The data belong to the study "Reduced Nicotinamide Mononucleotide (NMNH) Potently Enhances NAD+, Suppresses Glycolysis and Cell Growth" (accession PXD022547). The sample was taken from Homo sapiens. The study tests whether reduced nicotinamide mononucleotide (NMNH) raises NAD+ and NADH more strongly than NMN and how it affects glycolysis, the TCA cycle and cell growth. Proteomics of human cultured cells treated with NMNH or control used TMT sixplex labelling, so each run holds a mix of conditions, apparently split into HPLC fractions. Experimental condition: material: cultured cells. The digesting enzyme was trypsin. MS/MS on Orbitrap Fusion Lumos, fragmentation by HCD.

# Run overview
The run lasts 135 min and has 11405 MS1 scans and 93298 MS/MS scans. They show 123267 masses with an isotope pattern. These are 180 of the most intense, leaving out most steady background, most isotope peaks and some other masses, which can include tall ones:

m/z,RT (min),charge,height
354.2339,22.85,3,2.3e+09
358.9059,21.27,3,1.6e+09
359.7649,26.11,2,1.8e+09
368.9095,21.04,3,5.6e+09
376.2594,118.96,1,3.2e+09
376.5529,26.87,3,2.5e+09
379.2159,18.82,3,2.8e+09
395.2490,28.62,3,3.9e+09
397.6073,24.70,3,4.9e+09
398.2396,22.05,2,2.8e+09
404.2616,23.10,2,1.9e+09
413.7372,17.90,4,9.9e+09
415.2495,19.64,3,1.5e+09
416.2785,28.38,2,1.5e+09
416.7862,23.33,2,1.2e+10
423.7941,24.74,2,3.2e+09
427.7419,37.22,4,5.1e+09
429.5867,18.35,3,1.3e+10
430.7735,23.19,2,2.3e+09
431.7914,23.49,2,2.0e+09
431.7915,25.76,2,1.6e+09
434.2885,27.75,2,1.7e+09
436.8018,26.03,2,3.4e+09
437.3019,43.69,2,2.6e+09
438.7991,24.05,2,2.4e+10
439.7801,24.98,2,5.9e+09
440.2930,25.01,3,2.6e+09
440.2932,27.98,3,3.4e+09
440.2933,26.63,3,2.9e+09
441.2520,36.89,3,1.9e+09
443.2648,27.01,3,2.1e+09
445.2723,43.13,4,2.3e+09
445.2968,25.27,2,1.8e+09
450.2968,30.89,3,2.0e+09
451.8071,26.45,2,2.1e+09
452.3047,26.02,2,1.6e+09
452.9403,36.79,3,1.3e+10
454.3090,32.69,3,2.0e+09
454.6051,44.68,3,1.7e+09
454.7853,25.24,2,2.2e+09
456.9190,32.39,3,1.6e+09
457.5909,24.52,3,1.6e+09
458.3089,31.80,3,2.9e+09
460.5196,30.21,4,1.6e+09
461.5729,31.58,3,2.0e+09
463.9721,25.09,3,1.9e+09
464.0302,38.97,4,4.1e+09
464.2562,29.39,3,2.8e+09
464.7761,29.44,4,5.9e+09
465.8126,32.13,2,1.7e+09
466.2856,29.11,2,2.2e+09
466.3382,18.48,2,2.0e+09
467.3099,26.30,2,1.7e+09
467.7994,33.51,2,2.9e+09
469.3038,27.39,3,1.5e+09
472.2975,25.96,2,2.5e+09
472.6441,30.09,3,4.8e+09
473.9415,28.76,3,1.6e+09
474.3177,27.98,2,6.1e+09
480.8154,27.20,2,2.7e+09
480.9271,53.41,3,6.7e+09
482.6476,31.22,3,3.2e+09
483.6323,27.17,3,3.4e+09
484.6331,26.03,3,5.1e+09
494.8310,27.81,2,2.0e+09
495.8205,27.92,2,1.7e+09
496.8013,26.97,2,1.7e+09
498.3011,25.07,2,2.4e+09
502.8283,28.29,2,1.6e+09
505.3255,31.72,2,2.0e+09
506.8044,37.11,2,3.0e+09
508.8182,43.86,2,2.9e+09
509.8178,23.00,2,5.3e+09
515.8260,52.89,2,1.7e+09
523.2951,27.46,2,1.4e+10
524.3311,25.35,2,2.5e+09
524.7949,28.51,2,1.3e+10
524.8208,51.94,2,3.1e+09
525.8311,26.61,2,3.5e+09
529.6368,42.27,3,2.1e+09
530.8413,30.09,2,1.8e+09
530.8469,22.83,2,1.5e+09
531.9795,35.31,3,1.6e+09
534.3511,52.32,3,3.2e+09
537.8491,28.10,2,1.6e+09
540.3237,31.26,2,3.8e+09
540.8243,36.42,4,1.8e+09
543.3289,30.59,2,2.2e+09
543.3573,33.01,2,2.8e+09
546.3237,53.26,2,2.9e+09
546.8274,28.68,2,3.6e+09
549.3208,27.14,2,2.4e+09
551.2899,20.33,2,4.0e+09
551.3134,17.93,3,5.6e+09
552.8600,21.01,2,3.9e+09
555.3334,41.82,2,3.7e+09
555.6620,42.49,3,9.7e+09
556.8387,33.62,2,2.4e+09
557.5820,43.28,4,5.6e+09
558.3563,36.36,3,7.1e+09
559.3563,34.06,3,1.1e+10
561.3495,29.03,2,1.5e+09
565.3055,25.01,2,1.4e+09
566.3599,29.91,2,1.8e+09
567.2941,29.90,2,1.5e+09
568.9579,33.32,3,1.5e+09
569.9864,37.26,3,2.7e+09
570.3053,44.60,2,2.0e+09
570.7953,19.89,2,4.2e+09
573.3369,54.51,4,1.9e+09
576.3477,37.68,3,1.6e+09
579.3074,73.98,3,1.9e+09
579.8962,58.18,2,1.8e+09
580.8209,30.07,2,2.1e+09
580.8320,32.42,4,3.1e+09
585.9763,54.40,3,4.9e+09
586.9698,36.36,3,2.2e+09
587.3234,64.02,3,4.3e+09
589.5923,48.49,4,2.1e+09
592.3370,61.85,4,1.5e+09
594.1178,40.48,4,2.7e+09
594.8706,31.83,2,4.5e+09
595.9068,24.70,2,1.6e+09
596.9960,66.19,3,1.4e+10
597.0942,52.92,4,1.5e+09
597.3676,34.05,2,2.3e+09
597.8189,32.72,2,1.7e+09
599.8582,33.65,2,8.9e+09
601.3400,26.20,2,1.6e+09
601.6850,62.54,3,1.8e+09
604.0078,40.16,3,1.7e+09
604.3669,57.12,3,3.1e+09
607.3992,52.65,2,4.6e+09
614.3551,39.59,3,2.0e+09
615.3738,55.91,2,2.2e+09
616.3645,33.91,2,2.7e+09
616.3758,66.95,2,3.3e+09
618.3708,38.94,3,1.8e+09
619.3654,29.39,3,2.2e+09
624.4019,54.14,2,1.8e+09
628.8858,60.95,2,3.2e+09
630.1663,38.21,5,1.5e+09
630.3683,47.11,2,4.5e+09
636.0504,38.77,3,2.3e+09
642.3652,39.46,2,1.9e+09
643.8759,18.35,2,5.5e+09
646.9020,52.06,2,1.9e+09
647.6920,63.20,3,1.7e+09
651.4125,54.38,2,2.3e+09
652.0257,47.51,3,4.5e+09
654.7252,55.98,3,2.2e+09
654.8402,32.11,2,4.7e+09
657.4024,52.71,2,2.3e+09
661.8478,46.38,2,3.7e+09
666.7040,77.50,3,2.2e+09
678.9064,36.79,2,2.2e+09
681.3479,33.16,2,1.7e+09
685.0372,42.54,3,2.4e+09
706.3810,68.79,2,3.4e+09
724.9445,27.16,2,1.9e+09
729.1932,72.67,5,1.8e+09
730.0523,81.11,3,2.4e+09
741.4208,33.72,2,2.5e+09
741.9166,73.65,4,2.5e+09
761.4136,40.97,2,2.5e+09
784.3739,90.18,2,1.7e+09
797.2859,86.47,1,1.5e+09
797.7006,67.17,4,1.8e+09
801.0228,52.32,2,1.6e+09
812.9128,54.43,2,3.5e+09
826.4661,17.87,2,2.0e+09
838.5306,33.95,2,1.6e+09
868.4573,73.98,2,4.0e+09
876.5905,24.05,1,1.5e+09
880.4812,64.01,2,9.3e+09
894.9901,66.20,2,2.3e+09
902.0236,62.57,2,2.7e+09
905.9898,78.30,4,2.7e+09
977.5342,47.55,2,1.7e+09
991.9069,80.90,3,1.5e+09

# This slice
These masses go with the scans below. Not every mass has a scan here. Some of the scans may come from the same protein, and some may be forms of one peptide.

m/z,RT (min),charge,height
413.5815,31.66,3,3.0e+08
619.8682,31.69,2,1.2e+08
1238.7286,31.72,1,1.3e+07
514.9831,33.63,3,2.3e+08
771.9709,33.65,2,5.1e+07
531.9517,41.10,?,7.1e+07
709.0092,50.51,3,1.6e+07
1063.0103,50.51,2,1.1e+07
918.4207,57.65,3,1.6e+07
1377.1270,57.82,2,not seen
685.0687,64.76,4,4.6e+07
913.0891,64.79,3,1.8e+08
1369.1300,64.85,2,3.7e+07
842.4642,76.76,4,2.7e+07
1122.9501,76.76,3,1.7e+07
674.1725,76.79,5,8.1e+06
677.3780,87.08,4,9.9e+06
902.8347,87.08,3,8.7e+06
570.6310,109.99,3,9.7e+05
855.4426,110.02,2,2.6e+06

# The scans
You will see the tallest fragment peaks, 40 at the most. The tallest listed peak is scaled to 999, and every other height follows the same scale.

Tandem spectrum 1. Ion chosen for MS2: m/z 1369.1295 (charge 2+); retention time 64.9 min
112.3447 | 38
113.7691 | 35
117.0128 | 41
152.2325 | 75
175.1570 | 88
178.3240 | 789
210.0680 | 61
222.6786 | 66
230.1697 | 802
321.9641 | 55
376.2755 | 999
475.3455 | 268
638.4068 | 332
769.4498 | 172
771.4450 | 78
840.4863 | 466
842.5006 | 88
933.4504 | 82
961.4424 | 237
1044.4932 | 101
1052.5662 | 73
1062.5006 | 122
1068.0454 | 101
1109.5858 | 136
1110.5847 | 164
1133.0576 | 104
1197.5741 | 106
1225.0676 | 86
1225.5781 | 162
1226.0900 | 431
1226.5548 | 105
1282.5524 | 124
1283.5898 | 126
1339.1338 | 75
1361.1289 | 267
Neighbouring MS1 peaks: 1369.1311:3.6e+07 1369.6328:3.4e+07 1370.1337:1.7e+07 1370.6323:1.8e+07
Assignments:
- 376.28: y1 +K[TMT6plex]
- 475.35: y2 +V
- 638.41: y3 +Y
- 769.45: y4 +M
- 840.49: y5 +A
- 1052.57: y7 +PD
- 1109.59: y8 +G
- 961.44: b6
- 1062.50: b7 +T
- 1044.49: b7-H2O
- 933.45: a6
- 230.17: whole tag
- 1110.58: y8 M+1
Call: [Acetyl]-MDGEEK[TMT6plex]TYGGC[Carbamidomethyl]EGPDAMYVK[TMT6plex] (confidence 99%)
Source protein: Elongin-C (ELOC, Q15369)

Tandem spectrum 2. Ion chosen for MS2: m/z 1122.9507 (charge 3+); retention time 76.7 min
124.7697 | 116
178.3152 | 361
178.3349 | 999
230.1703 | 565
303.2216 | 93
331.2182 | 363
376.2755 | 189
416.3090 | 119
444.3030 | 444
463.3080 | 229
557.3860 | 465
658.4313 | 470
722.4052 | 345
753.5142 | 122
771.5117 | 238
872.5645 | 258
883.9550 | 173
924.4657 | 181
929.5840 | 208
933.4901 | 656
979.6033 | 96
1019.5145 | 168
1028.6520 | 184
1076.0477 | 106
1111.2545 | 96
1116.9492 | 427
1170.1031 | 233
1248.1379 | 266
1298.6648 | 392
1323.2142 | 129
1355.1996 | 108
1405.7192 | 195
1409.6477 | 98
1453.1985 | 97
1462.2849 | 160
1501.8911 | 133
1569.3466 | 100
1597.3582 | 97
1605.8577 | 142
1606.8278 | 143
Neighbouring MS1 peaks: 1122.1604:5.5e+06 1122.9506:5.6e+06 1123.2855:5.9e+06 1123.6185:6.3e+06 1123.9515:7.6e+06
Assignments:
- 376.28: y1 +K[TMT6plex]
- 463.31: y2 +S
- 722.41: y4 +C[Carbamidomethyl]V
- 924.47: y6 +SD
- 1409.65: y10
- 883.96: y11++ +K[TMT6plex]
- 933.49: y12++ +V
- 1019.51: y14++ +GD
- 1076.05: y15++ +L
- 1170.10: y17++ +ST
- 1248.14: y19++ +GV
- 1298.66: y20++ +T
- 1355.20: y21++ +L
- 1405.72: y22++ +T
- 1462.28: y23++ +L
- 331.22: b1 +[TMT6plex]-T
- 444.30: b2 +I
- 557.39: b3 +L
- 658.43: b4 +T
- 771.51: b5 +L
- 872.56: b6 +T
- 929.58: b7 +G
- 1028.65: b8 +V
- 979.60: b15++
- 1323.21: b21++
- 753.51: b5-H2O
- 303.22: a1
- 416.31: a2
- 1116.95: prec-H2O+++
- 230.17: whole tag
Call: [TMT6plex]-TILTLTGVSTLGDVK[TMT6plex]NNQESDC[Carbamidomethyl]VSK[TMT6plex] (confidence 99%)
Source protein: Glycerol-3-phosphate phosphatase (PGP, A6NDG6)

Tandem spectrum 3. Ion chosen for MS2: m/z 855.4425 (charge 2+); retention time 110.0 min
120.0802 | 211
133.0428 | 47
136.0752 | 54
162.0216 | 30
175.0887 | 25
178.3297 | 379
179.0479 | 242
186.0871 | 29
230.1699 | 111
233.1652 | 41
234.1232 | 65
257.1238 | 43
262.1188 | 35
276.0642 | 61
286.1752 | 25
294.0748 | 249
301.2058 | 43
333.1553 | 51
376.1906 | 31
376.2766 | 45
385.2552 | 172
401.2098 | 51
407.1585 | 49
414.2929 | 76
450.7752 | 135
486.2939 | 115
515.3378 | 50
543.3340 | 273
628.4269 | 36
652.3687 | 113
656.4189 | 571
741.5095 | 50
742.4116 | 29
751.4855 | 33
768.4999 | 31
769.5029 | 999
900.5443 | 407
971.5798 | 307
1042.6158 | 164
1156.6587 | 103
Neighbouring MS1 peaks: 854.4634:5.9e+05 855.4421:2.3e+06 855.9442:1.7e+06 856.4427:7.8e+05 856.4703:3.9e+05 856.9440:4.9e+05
Assignments:
- 179.05: y1 +C[Carbamidomethyl]
- 294.07: y2 +D
- 407.16: y3 +L
- 301.21: b1 +[TMT6plex]-A
- 414.29: b2 +L
- 543.33: b3 +E
- 656.42: b4 +L
- 769.50: b5 +L
- 900.54: b6 +M
- 971.58: b7 +A
- 1042.62: b8 +A
- 1156.66: b9 +N
- 276.06: y2-H2O
- 751.49: b5-H2O
- 515.34: a3
- 628.43: a4
- 741.51: a5
- 186.09: int(AN)
- 234.12: int(NF-CO)
- 257.12: int(AAN)
- 262.12: int(NF)
- 333.16: int(ANF)
- 120.08: imm. F
- 133.04: imm. C(cam)
- 230.17: whole tag
Call: [TMT6plex]-ALELLMAANFLDC[Carbamidomethyl] (confidence 99%)
Source protein: Elongin-C (ELOC, Q15369)

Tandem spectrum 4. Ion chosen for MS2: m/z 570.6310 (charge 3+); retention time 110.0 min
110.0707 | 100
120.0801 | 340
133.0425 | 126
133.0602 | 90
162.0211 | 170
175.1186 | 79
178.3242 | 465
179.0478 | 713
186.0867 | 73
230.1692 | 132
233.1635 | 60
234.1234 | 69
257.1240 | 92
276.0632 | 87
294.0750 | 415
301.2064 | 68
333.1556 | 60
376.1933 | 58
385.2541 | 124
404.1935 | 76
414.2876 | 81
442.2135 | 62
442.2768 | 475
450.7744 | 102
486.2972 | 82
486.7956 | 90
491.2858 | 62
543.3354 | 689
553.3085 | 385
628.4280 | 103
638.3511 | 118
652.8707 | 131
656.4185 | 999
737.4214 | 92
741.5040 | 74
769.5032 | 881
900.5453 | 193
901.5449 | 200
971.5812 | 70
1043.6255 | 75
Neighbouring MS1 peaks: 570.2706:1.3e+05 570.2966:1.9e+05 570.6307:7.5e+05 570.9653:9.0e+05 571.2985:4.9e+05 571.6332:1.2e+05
The same neutral mass as scan 3, in a different charge state and at about the same time. The peaks in common include that scan's b2, b3, b4, b5, b6, b7, y1 and y2.
Assignments:
- 179.05: y1 +C[Carbamidomethyl]
- 294.08: y2 +D
- 301.21: b1 +[TMT6plex]-A
- 414.29: b2 +L
- 543.34: b3 +E
- 656.42: b4 +L
- 769.50: b5 +L
- 900.55: b6 +M
- 971.58: b7 +A
- 276.06: y2-H2O
- 628.43: a4
- 741.50: a5
- 186.09: int(AN)
- 257.12: int(AAN)
- 333.16: int(ANF)
- 404.19: int(AANF)
- 120.08: imm. F
- 133.04: imm. C(cam)
- 230.17: whole tag
- 901.54: b6 M+1
Call: [TMT6plex]-ALELLMAANFLDC[Carbamidomethyl] (confidence 99%)
Source protein: Elongin-C (ELOC, Q15369)

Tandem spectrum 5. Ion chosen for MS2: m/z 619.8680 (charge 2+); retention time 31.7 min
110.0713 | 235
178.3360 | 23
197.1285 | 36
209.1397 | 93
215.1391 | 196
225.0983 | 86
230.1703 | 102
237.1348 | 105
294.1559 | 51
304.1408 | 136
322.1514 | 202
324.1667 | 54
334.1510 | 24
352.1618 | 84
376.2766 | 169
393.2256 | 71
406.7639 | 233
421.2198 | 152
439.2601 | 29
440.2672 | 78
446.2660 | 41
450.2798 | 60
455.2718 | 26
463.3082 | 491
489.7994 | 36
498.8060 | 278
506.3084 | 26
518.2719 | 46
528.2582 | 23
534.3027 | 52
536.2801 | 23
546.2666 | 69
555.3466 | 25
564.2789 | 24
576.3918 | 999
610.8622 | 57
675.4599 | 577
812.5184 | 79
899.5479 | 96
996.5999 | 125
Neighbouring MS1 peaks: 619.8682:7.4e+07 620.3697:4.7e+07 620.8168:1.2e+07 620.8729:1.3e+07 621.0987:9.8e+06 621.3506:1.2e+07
Assignments:
- 376.28: y1 +K[TMT6plex]
- 463.31: y2 +S
- 576.39: y3 +L
- 675.46: y4 +V
- 812.52: y5 +H
- 406.76: y5++
- 899.55: y6 +S
- 450.28: y6++
- 996.60: y7 +P
- 498.81: y7++
- 555.35: y8++ +I
- 564.28: b5
- 489.80: y7-H2O++
- 546.27: b5-H2O
- 215.14: a2
- 536.28: a5
- 610.86: prec-H2O++
- 209.14: int(HV-CO)
- 225.10: int(SH)
- 237.13: int(HV)
- 304.14: int(PSH-H2O)
- 322.15: int(PSH)
- 324.17: int(SHV)
- 421.22: int(PSHV)
- 534.30: int(PSHVL)
- 110.07: imm. H
- 230.17: whole tag
Call: EIPSHVLSK[TMT6plex] (confidence 99%)
Source protein: Elongin-C (ELOC, Q15369)

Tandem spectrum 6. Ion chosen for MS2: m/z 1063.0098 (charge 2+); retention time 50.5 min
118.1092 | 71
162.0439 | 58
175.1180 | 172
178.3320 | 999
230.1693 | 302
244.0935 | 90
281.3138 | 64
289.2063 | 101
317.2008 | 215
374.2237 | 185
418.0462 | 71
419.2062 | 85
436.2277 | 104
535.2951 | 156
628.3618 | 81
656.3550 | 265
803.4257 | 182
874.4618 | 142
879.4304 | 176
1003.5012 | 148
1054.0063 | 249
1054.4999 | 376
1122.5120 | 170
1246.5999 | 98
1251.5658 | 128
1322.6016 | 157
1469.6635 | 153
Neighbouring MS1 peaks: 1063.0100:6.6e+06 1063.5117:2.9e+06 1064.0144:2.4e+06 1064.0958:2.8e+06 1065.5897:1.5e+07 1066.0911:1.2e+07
Assignments:
- 175.12: y1 +R
- 436.23: y3 +NF
- 535.30: y4 +V
- 879.43: y7 +TNE
- 1122.51: y9 +NE
- 1251.57: y10 +E
- 1322.60: y11 +A
- 1469.66: y12 +F
- 317.20: b1 +[TMT6plex]-S
- 374.22: b2 +G
- 656.36: b5 +PGQ
- 803.43: b6 +F
- 874.46: b7 +A
- 1003.50: b8 +E
- 1246.60: b10 +NE
- 419.21: y3-NH3
- 289.21: a1
- 628.36: a5
- 1054.01: prec-H2O++
- 1054.50: prec-NH3++
- 244.09: int(EN)
- 230.17: whole tag
Call: [TMT6plex]-SGPGQFAENETNEVNFR (confidence 99%)
Source protein: Elongin-C (ELOC, Q15369)

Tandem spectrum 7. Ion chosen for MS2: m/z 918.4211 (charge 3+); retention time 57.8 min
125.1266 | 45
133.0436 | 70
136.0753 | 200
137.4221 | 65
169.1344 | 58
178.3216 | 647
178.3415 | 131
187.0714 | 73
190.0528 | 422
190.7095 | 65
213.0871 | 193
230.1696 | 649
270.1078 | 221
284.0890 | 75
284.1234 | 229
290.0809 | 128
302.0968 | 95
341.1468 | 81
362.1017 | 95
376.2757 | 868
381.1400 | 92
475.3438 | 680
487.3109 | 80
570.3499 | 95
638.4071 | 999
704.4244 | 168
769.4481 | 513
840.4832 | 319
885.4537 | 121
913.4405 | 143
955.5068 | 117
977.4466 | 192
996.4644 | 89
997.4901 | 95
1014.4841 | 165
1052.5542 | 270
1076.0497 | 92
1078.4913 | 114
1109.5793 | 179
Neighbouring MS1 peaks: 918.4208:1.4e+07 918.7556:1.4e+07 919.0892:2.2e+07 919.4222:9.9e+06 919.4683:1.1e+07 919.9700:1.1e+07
Compared with scan 1, this peptide measures about 16.00 Da heavier. Recurring here: scan 1's y1, y2, y3, y4, y5, y7 and y8. Shifted by that mass: that scan's b6 to 977.45, b7 to 1078.49.
Assignments:
- 376.28: y1 +K[TMT6plex]
- 475.34: y2 +V
- 638.41: y3 +Y
- 769.45: y4 +M
- 840.48: y5 +A
- 955.51: y6 +D
- 1052.55: y7 +P
- 1109.58: y8 +G
- 190.05: b1 +[Acetyl]-M[Oxidation]
- 362.10: b3 +DG
- 977.45: b6 +EEK[TMT6plex]
- 1078.49: b7 +T
- 913.44: b6-CH4SO
- 187.07: int(GE)
- 213.09: int(PD)
- 270.11: int(GPD)
- 284.09: int(DGE-H2O)
- 284.12: int(EGP)
- 290.08: int(C[Carbamidomethyl]E)
- 302.10: int(DGE)
- 341.15: int(GPDA)
- 487.31: int(EK[TMT6plex])
- 133.04: imm. C(cam)
- 136.08: imm. Y
- 230.17: whole tag
Call: [Acetyl]-M[Oxidation]DGEEK[TMT6plex]TYGGC[Carbamidomethyl]EGPDAMYVK[TMT6plex] (confidence 99%)
Source protein: Elongin-C (ELOC, Q15369)

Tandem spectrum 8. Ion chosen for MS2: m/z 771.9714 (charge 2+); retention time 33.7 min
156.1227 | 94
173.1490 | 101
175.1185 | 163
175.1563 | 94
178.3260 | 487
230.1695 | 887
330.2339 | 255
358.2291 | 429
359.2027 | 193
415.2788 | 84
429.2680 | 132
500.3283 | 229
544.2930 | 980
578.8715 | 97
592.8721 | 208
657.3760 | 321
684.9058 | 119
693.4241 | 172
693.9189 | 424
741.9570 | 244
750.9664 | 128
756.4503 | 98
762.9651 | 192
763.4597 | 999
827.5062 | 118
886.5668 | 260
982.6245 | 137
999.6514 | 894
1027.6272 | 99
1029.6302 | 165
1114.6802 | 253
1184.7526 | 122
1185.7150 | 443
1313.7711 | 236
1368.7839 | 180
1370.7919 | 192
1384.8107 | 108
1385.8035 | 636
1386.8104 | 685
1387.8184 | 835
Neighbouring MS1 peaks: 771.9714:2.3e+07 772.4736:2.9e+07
Assignments:
- 175.12: y1 +R
- 359.20: y3 +PS
- 886.57: y6 +IGK[TMT6plex]
- 999.65: y7 +I
- 500.33: y7++
- 1114.68: y8 +D
- 1185.72: y9 +A
- 358.23: b1 +[TMT6plex]-Q
- 429.27: b2 +A
- 544.29: b3 +D
- 657.38: b4 +I
- 1184.75: b7 +IGK[TMT6plex]
- 592.87: b7++
- 756.45: y5-NH3
- 982.62: y7-NH3
- 330.23: a1
- 762.97: prec-H2O++
- 763.46: prec-NH3++
- 230.17: whole tag
Call: [TMT6plex]-QADIIGK[TMT6plex]PSR (confidence 99%)
Source protein: Glycerol-3-phosphate phosphatase (PGP, A6NDG6)

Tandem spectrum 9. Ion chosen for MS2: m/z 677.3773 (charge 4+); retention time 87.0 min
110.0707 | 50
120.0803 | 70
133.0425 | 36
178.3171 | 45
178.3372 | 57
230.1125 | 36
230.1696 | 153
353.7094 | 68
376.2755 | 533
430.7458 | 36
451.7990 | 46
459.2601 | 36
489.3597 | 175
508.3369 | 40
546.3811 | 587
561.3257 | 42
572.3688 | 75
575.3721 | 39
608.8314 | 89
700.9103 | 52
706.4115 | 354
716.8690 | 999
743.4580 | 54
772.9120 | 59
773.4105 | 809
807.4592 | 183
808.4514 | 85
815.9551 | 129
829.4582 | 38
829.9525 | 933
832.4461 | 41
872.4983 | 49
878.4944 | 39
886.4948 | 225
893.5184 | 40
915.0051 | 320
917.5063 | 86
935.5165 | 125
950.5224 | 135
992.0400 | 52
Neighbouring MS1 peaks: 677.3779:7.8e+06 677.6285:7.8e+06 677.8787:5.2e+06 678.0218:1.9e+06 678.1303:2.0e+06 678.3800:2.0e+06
Assignments:
- 376.28: y1 +K[TMT6plex]
- 489.36: y2 +L
- 546.38: y3 +G
- 706.41: y4 +C[Carbamidomethyl]
- 353.71: y4++
- 807.46: y5 +T
- 878.49: y6 +A
- 935.52: y7 +G
- 561.33: b3 +[TMT6plex]-TVM
- 832.45: b6 +VGD
- 608.83: b9++ +RLD
- 716.87: b11++ +TD
- 773.41: b12++ +I
- 829.95: b13++ +L
- 886.49: b14++ +L
- 915.01: b15++ +G
- 950.52: b16++ +A
- 430.75: y6-H2O++
- 917.51: y7-H2O
- 459.26: y7-H2O++
- 992.04: b17-H2O++
- 230.11: int(GAT)
- 133.04: imm. C(cam)
- 230.17: whole tag
Call: [TMT6plex]-TVMVGDRLDTDILLGATC[Carbamidomethyl]GLK[TMT6plex] (confidence 99%)
Source protein: Glycerol-3-phosphate phosphatase (PGP, A6NDG6)

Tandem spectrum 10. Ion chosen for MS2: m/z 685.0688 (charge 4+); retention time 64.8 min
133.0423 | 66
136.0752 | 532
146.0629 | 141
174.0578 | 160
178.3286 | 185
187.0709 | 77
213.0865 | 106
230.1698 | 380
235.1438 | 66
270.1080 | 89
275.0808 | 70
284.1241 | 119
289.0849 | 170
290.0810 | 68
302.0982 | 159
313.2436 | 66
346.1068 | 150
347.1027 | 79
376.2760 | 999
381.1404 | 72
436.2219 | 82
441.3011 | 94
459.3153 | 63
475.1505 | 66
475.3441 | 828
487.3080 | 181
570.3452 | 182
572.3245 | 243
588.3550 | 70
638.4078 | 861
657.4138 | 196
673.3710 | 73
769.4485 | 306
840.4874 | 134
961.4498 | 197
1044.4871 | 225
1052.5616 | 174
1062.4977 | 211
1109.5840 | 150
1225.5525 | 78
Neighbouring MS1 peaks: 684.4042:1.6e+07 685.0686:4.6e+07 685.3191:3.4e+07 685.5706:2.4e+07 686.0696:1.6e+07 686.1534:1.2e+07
The same neutral mass as scan 1, at another charge and at about the same time. Recurring here: scan 1's b7, y1, y2, y3, y4, y5, y7 and y8.
Assignments:
- 376.28: y1 +K[TMT6plex]
- 475.34: y2 +V
- 638.41: y3 +Y
- 769.45: y4 +M
- 840.49: y5 +A
- 1052.56: y7 +PD
- 1109.58: y8 +G
- 174.06: b1 +[Acetyl]-M
- 289.08: b2 +D
- 346.11: b3 +G
- 475.15: b4 +E
- 961.45: b6 +EK[TMT6plex]
- 1062.50: b7 +T
- 1225.55: b8 +Y
- 1044.49: b7-H2O
- 146.06: a1
- 187.07: int(GE)
- 213.09: int(PD)
- 270.11: int(GPD)
- 275.08: int(GGC[Carbamidomethyl])
- 284.12: int(EGP)
- 290.08: int(C[Carbamidomethyl]E)
- 302.10: int(DGE)
- 347.10: int(GC[Carbamidomethyl]E)
- 441.30: int(K[TMT6plex]T-H2O)
- 459.32: int(K[TMT6plex]T)
- 487.31: int(EK[TMT6plex])
- 570.35: int(EK[TMT6plex]T-H2O)
- 588.36: int(EK[TMT6plex]T)
- 673.37: int(GEEK[TMT6plex])
- 133.04: imm. C(cam)
- 136.08: imm. Y
- 230.17: whole tag
Call: [Acetyl]-MDGEEK[TMT6plex]TYGGC[Carbamidomethyl]EGPDAMYVK[TMT6plex] (confidence 99%)
Source protein: Elongin-C (ELOC, Q15369)

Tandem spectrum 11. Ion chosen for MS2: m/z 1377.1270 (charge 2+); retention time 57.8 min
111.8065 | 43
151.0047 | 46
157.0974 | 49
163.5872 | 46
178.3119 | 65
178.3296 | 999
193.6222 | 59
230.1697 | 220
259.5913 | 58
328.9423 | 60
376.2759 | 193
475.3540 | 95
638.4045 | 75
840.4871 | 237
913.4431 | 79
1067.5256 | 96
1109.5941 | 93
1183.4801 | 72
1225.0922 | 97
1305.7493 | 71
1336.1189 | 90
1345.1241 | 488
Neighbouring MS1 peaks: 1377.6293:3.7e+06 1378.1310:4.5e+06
Same neutral mass as scan 7, in a different charge state and at about the same time. Shared peaks include scan 7's y1, y3, y5 and y8.
Assignments:
- 376.28: y1 +K[TMT6plex]
- 638.40: y3 +YV
- 840.49: y5 +AM
- 1109.59: y8 +GPD
- 1067.53: y15++
- 1225.09: y18++ +GEE
- 913.44: b6-CH4SO
- 1345.12: prec-CH4SO++
- 230.17: whole tag
Call: [Acetyl]-M[Oxidation]DGEEK[TMT6plex]TYGGC[Carbamidomethyl]EGPDAMYVK[TMT6plex] (confidence 90%)
Source protein: Elongin-C (ELOC, Q15369)

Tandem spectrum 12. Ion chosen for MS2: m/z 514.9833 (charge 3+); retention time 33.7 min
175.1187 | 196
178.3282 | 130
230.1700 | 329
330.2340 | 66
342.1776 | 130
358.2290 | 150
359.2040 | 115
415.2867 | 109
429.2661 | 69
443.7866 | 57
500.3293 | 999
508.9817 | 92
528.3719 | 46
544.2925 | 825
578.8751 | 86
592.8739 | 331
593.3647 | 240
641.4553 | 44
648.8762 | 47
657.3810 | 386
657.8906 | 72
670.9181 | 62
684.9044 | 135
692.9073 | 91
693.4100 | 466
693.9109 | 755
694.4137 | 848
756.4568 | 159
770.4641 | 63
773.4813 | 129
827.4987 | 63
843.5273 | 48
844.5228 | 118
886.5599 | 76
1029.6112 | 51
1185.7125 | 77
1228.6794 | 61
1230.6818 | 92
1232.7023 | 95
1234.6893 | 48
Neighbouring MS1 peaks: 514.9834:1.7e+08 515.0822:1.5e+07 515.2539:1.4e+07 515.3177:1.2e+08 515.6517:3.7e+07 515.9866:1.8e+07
Same neutral mass as scan 8, in a different charge state and at about the same time. The peaks in common include scan 8's b3, b4, b7++, y1, y3, y6, y7++ and y9.
Assignments:
- 175.12: y1 +R
- 359.20: y3 +PS
- 773.48: y5 +GK[TMT6plex]
- 886.56: y6 +I
- 443.79: y6++
- 500.33: y7++ +I
- 1185.71: y9 +AD
- 593.36: y9++
- 358.23: b1 +[TMT6plex]-Q
- 429.27: b2 +A
- 544.29: b3 +D
- 657.38: b4 +I
- 770.46: b5 +I
- 592.87: b7++ +GK[TMT6plex]
- 342.18: y3-NH3
- 756.46: y5-NH3
- 330.23: a1
- 508.98: prec-H2O+++
- 415.29: int(GK[TMT6plex])
- 528.37: int(IGK[TMT6plex])
- 641.46: int(IIGK[TMT6plex])
- 230.17: whole tag
Call: [TMT6plex]-QADIIGK[TMT6plex]PSR (confidence 99%)
Source protein: Glycerol-3-phosphate phosphatase (PGP, A6NDG6)

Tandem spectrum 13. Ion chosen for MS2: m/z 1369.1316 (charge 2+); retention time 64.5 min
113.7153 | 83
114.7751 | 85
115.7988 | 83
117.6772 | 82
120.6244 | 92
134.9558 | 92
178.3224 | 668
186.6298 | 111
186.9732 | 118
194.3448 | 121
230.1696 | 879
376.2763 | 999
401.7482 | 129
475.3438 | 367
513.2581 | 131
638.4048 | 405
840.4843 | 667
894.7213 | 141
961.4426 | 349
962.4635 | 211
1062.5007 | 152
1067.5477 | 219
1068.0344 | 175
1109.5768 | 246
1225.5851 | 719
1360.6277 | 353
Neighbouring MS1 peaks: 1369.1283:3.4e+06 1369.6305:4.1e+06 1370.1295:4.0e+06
Same neutral mass as scan 10, at another charge and at about the same time. The peaks in common include scan 10's b6, b7, y1, y2, y3, y5 and y8.
Assignments:
- 376.28: y1 +K[TMT6plex]
- 475.34: y2 +V
- 638.40: y3 +Y
- 840.48: y5 +AM
- 1109.58: y8 +GPD
- 1067.55: y15++
- 961.44: b6
- 1062.50: b7 +T
- 1225.59: b8 +Y
- 1360.63: prec-NH3++
- 230.17: whole tag
Call: [Acetyl]-MDGEEK[TMT6plex]TYGGC[Carbamidomethyl]EGPDAMYVK[TMT6plex] (confidence 90%)
Source protein: Elongin-C (ELOC, Q15369)

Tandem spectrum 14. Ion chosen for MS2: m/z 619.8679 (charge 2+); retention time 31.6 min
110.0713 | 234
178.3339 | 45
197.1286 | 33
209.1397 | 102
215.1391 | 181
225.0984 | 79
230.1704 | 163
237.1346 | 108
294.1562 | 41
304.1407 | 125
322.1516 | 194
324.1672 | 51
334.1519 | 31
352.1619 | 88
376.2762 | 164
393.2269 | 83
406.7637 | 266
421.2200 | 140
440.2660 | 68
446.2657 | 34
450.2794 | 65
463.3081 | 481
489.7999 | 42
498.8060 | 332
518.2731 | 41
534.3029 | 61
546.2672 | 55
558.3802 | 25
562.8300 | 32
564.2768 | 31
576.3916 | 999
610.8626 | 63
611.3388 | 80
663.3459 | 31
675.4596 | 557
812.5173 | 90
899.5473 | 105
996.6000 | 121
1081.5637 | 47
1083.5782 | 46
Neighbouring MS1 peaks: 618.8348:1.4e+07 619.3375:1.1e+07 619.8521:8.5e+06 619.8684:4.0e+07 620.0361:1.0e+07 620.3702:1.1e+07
The same precursor as scan 5 and at about the same time. The peaks in common include scan 5's y3, y4, y5, y5++, y6, y6++, y7 and y7++.
Assignments:
- 376.28: y1 +K[TMT6plex]
- 463.31: y2 +S
- 576.39: y3 +L
- 675.46: y4 +V
- 812.52: y5 +H
- 406.76: y5++
- 899.55: y6 +S
- 450.28: y6++
- 996.60: y7 +P
- 498.81: y7++
- 564.28: b5
- 663.35: b6 +V
- 558.38: y3-H2O
- 489.80: y7-H2O++
- 546.27: b5-H2O
- 215.14: a2
- 610.86: prec-H2O++
- 209.14: int(HV-CO)
- 225.10: int(SH)
- 237.13: int(HV)
- 304.14: int(PSH-H2O)
- 322.15: int(PSH)
- 324.17: int(SHV)
- 421.22: int(PSHV)
- 534.30: int(PSHVL)
- 110.07: imm. H
- 230.17: whole tag
Call: EIPSHVLSK[TMT6plex] (confidence 99%)
Source protein: Elongin-C (ELOC, Q15369)

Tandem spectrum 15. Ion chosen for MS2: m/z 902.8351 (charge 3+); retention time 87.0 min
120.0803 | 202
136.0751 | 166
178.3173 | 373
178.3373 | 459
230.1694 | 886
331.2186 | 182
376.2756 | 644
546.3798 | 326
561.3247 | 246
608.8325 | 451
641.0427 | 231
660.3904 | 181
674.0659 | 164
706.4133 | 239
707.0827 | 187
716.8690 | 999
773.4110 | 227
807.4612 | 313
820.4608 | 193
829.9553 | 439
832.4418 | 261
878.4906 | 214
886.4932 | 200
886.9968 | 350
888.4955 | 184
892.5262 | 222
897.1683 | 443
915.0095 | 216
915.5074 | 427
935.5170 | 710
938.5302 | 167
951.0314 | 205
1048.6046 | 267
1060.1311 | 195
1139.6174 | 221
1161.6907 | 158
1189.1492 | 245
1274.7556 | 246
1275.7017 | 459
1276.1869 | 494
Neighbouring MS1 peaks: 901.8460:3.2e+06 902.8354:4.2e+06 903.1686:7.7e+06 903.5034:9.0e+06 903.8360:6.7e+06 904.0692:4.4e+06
The same neutral mass as scan 9, in a different charge state and at about the same time. Shared peaks include that scan's b14++, b15++, y1, y3, y4, y5, y6 and y7.
Assignments:
- 376.28: y1 +K[TMT6plex]
- 546.38: y3 +GL
- 706.41: y4 +C[Carbamidomethyl]
- 807.46: y5 +T
- 878.49: y6 +A
- 935.52: y7 +G
- 1048.60: y8 +L
- 1161.69: y9 +L
- 1274.76: y10 +I
- 331.22: b1 +[TMT6plex]-T
- 561.32: b3 +VM
- 660.39: b4 +V
- 832.44: b6 +GD
- 608.83: b9++ +RLD
- 716.87: b11++ +TD
- 773.41: b12++ +I
- 829.96: b13++ +L
- 886.49: b14++ +L
- 915.01: b15++ +G
- 897.17: prec-NH3+++
- 230.17: whole tag
- 887.00: b14++ M+1
- 915.51: b15++ M+1
Call: [TMT6plex]-TVMVGDRLDTDILLGATC[Carbamidomethyl]GLK[TMT6plex] (confidence 99%)
Source protein: Glycerol-3-phosphate phosphatase (PGP, A6NDG6)

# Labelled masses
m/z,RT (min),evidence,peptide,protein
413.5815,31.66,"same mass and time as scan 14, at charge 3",EIPSHVLSK[TMT6plex],ELOC
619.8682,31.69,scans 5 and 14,EIPSHVLSK[TMT6plex],ELOC
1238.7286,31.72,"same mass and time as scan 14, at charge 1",EIPSHVLSK[TMT6plex],ELOC
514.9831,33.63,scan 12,[TMT6plex]-QADIIGK[TMT6plex]PSR,PGP
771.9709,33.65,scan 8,[TMT6plex]-QADIIGK[TMT6plex]PSR,PGP
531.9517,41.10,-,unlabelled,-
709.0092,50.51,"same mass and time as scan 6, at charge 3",[TMT6plex]-SGPGQFAENETNEVNFR,ELOC
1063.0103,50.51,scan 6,[TMT6plex]-SGPGQFAENETNEVNFR,ELOC
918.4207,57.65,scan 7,[Acetyl]-M[Oxidation]DGEEK[TMT6plex]TYGGC[Carbamidomethyl]EGPDAMYVK[TMT6plex],ELOC
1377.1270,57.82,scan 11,[Acetyl]-M[Oxidation]DGEEK[TMT6plex]TYGGC[Carbamidomethyl]EGPDAMYVK[TMT6plex],ELOC
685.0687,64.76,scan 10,[Acetyl]-MDGEEK[TMT6plex]TYGGC[Carbamidomethyl]EGPDAMYVK[TMT6plex],ELOC
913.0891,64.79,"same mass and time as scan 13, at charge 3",[Acetyl]-MDGEEK[TMT6plex]TYGGC[Carbamidomethyl]EGPDAMYVK[TMT6plex],ELOC
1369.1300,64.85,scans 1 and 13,[Acetyl]-MDGEEK[TMT6plex]TYGGC[Carbamidomethyl]EGPDAMYVK[TMT6plex],ELOC
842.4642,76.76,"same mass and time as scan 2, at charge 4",[TMT6plex]-TILTLTGVSTLGDVK[TMT6plex]NNQESDC[Carbamidomethyl]VSK[TMT6plex],PGP
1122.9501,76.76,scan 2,[TMT6plex]-TILTLTGVSTLGDVK[TMT6plex]NNQESDC[Carbamidomethyl]VSK[TMT6plex],PGP
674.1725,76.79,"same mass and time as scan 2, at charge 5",[TMT6plex]-TILTLTGVSTLGDVK[TMT6plex]NNQESDC[Carbamidomethyl]VSK[TMT6plex],PGP
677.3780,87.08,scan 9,[TMT6plex]-TVMVGDRLDTDILLGATC[Carbamidomethyl]GLK[TMT6plex],PGP
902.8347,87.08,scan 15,[TMT6plex]-TVMVGDRLDTDILLGATC[Carbamidomethyl]GLK[TMT6plex],PGP
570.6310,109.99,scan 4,[TMT6plex]-ALELLMAANFLDC[Carbamidomethyl],ELOC
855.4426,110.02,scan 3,[TMT6plex]-ALELLMAANFLDC[Carbamidomethyl],ELOC

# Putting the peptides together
- Scans 1, 3, 4, 5, 6, 7, 10, 11, 13 and 14: 4 peptides of Elongin-C (ELOC, Q15369). These scans cover residues 1-20, 47-72 and 100-112 of its 112 residues.
- Scans 2, 8, 9, 12 and 15: 3 peptides of Glycerol-3-phosphate phosphatase (PGP, A6NDG6). These scans cover residues 229-238 and 255-300 of its 321 residues.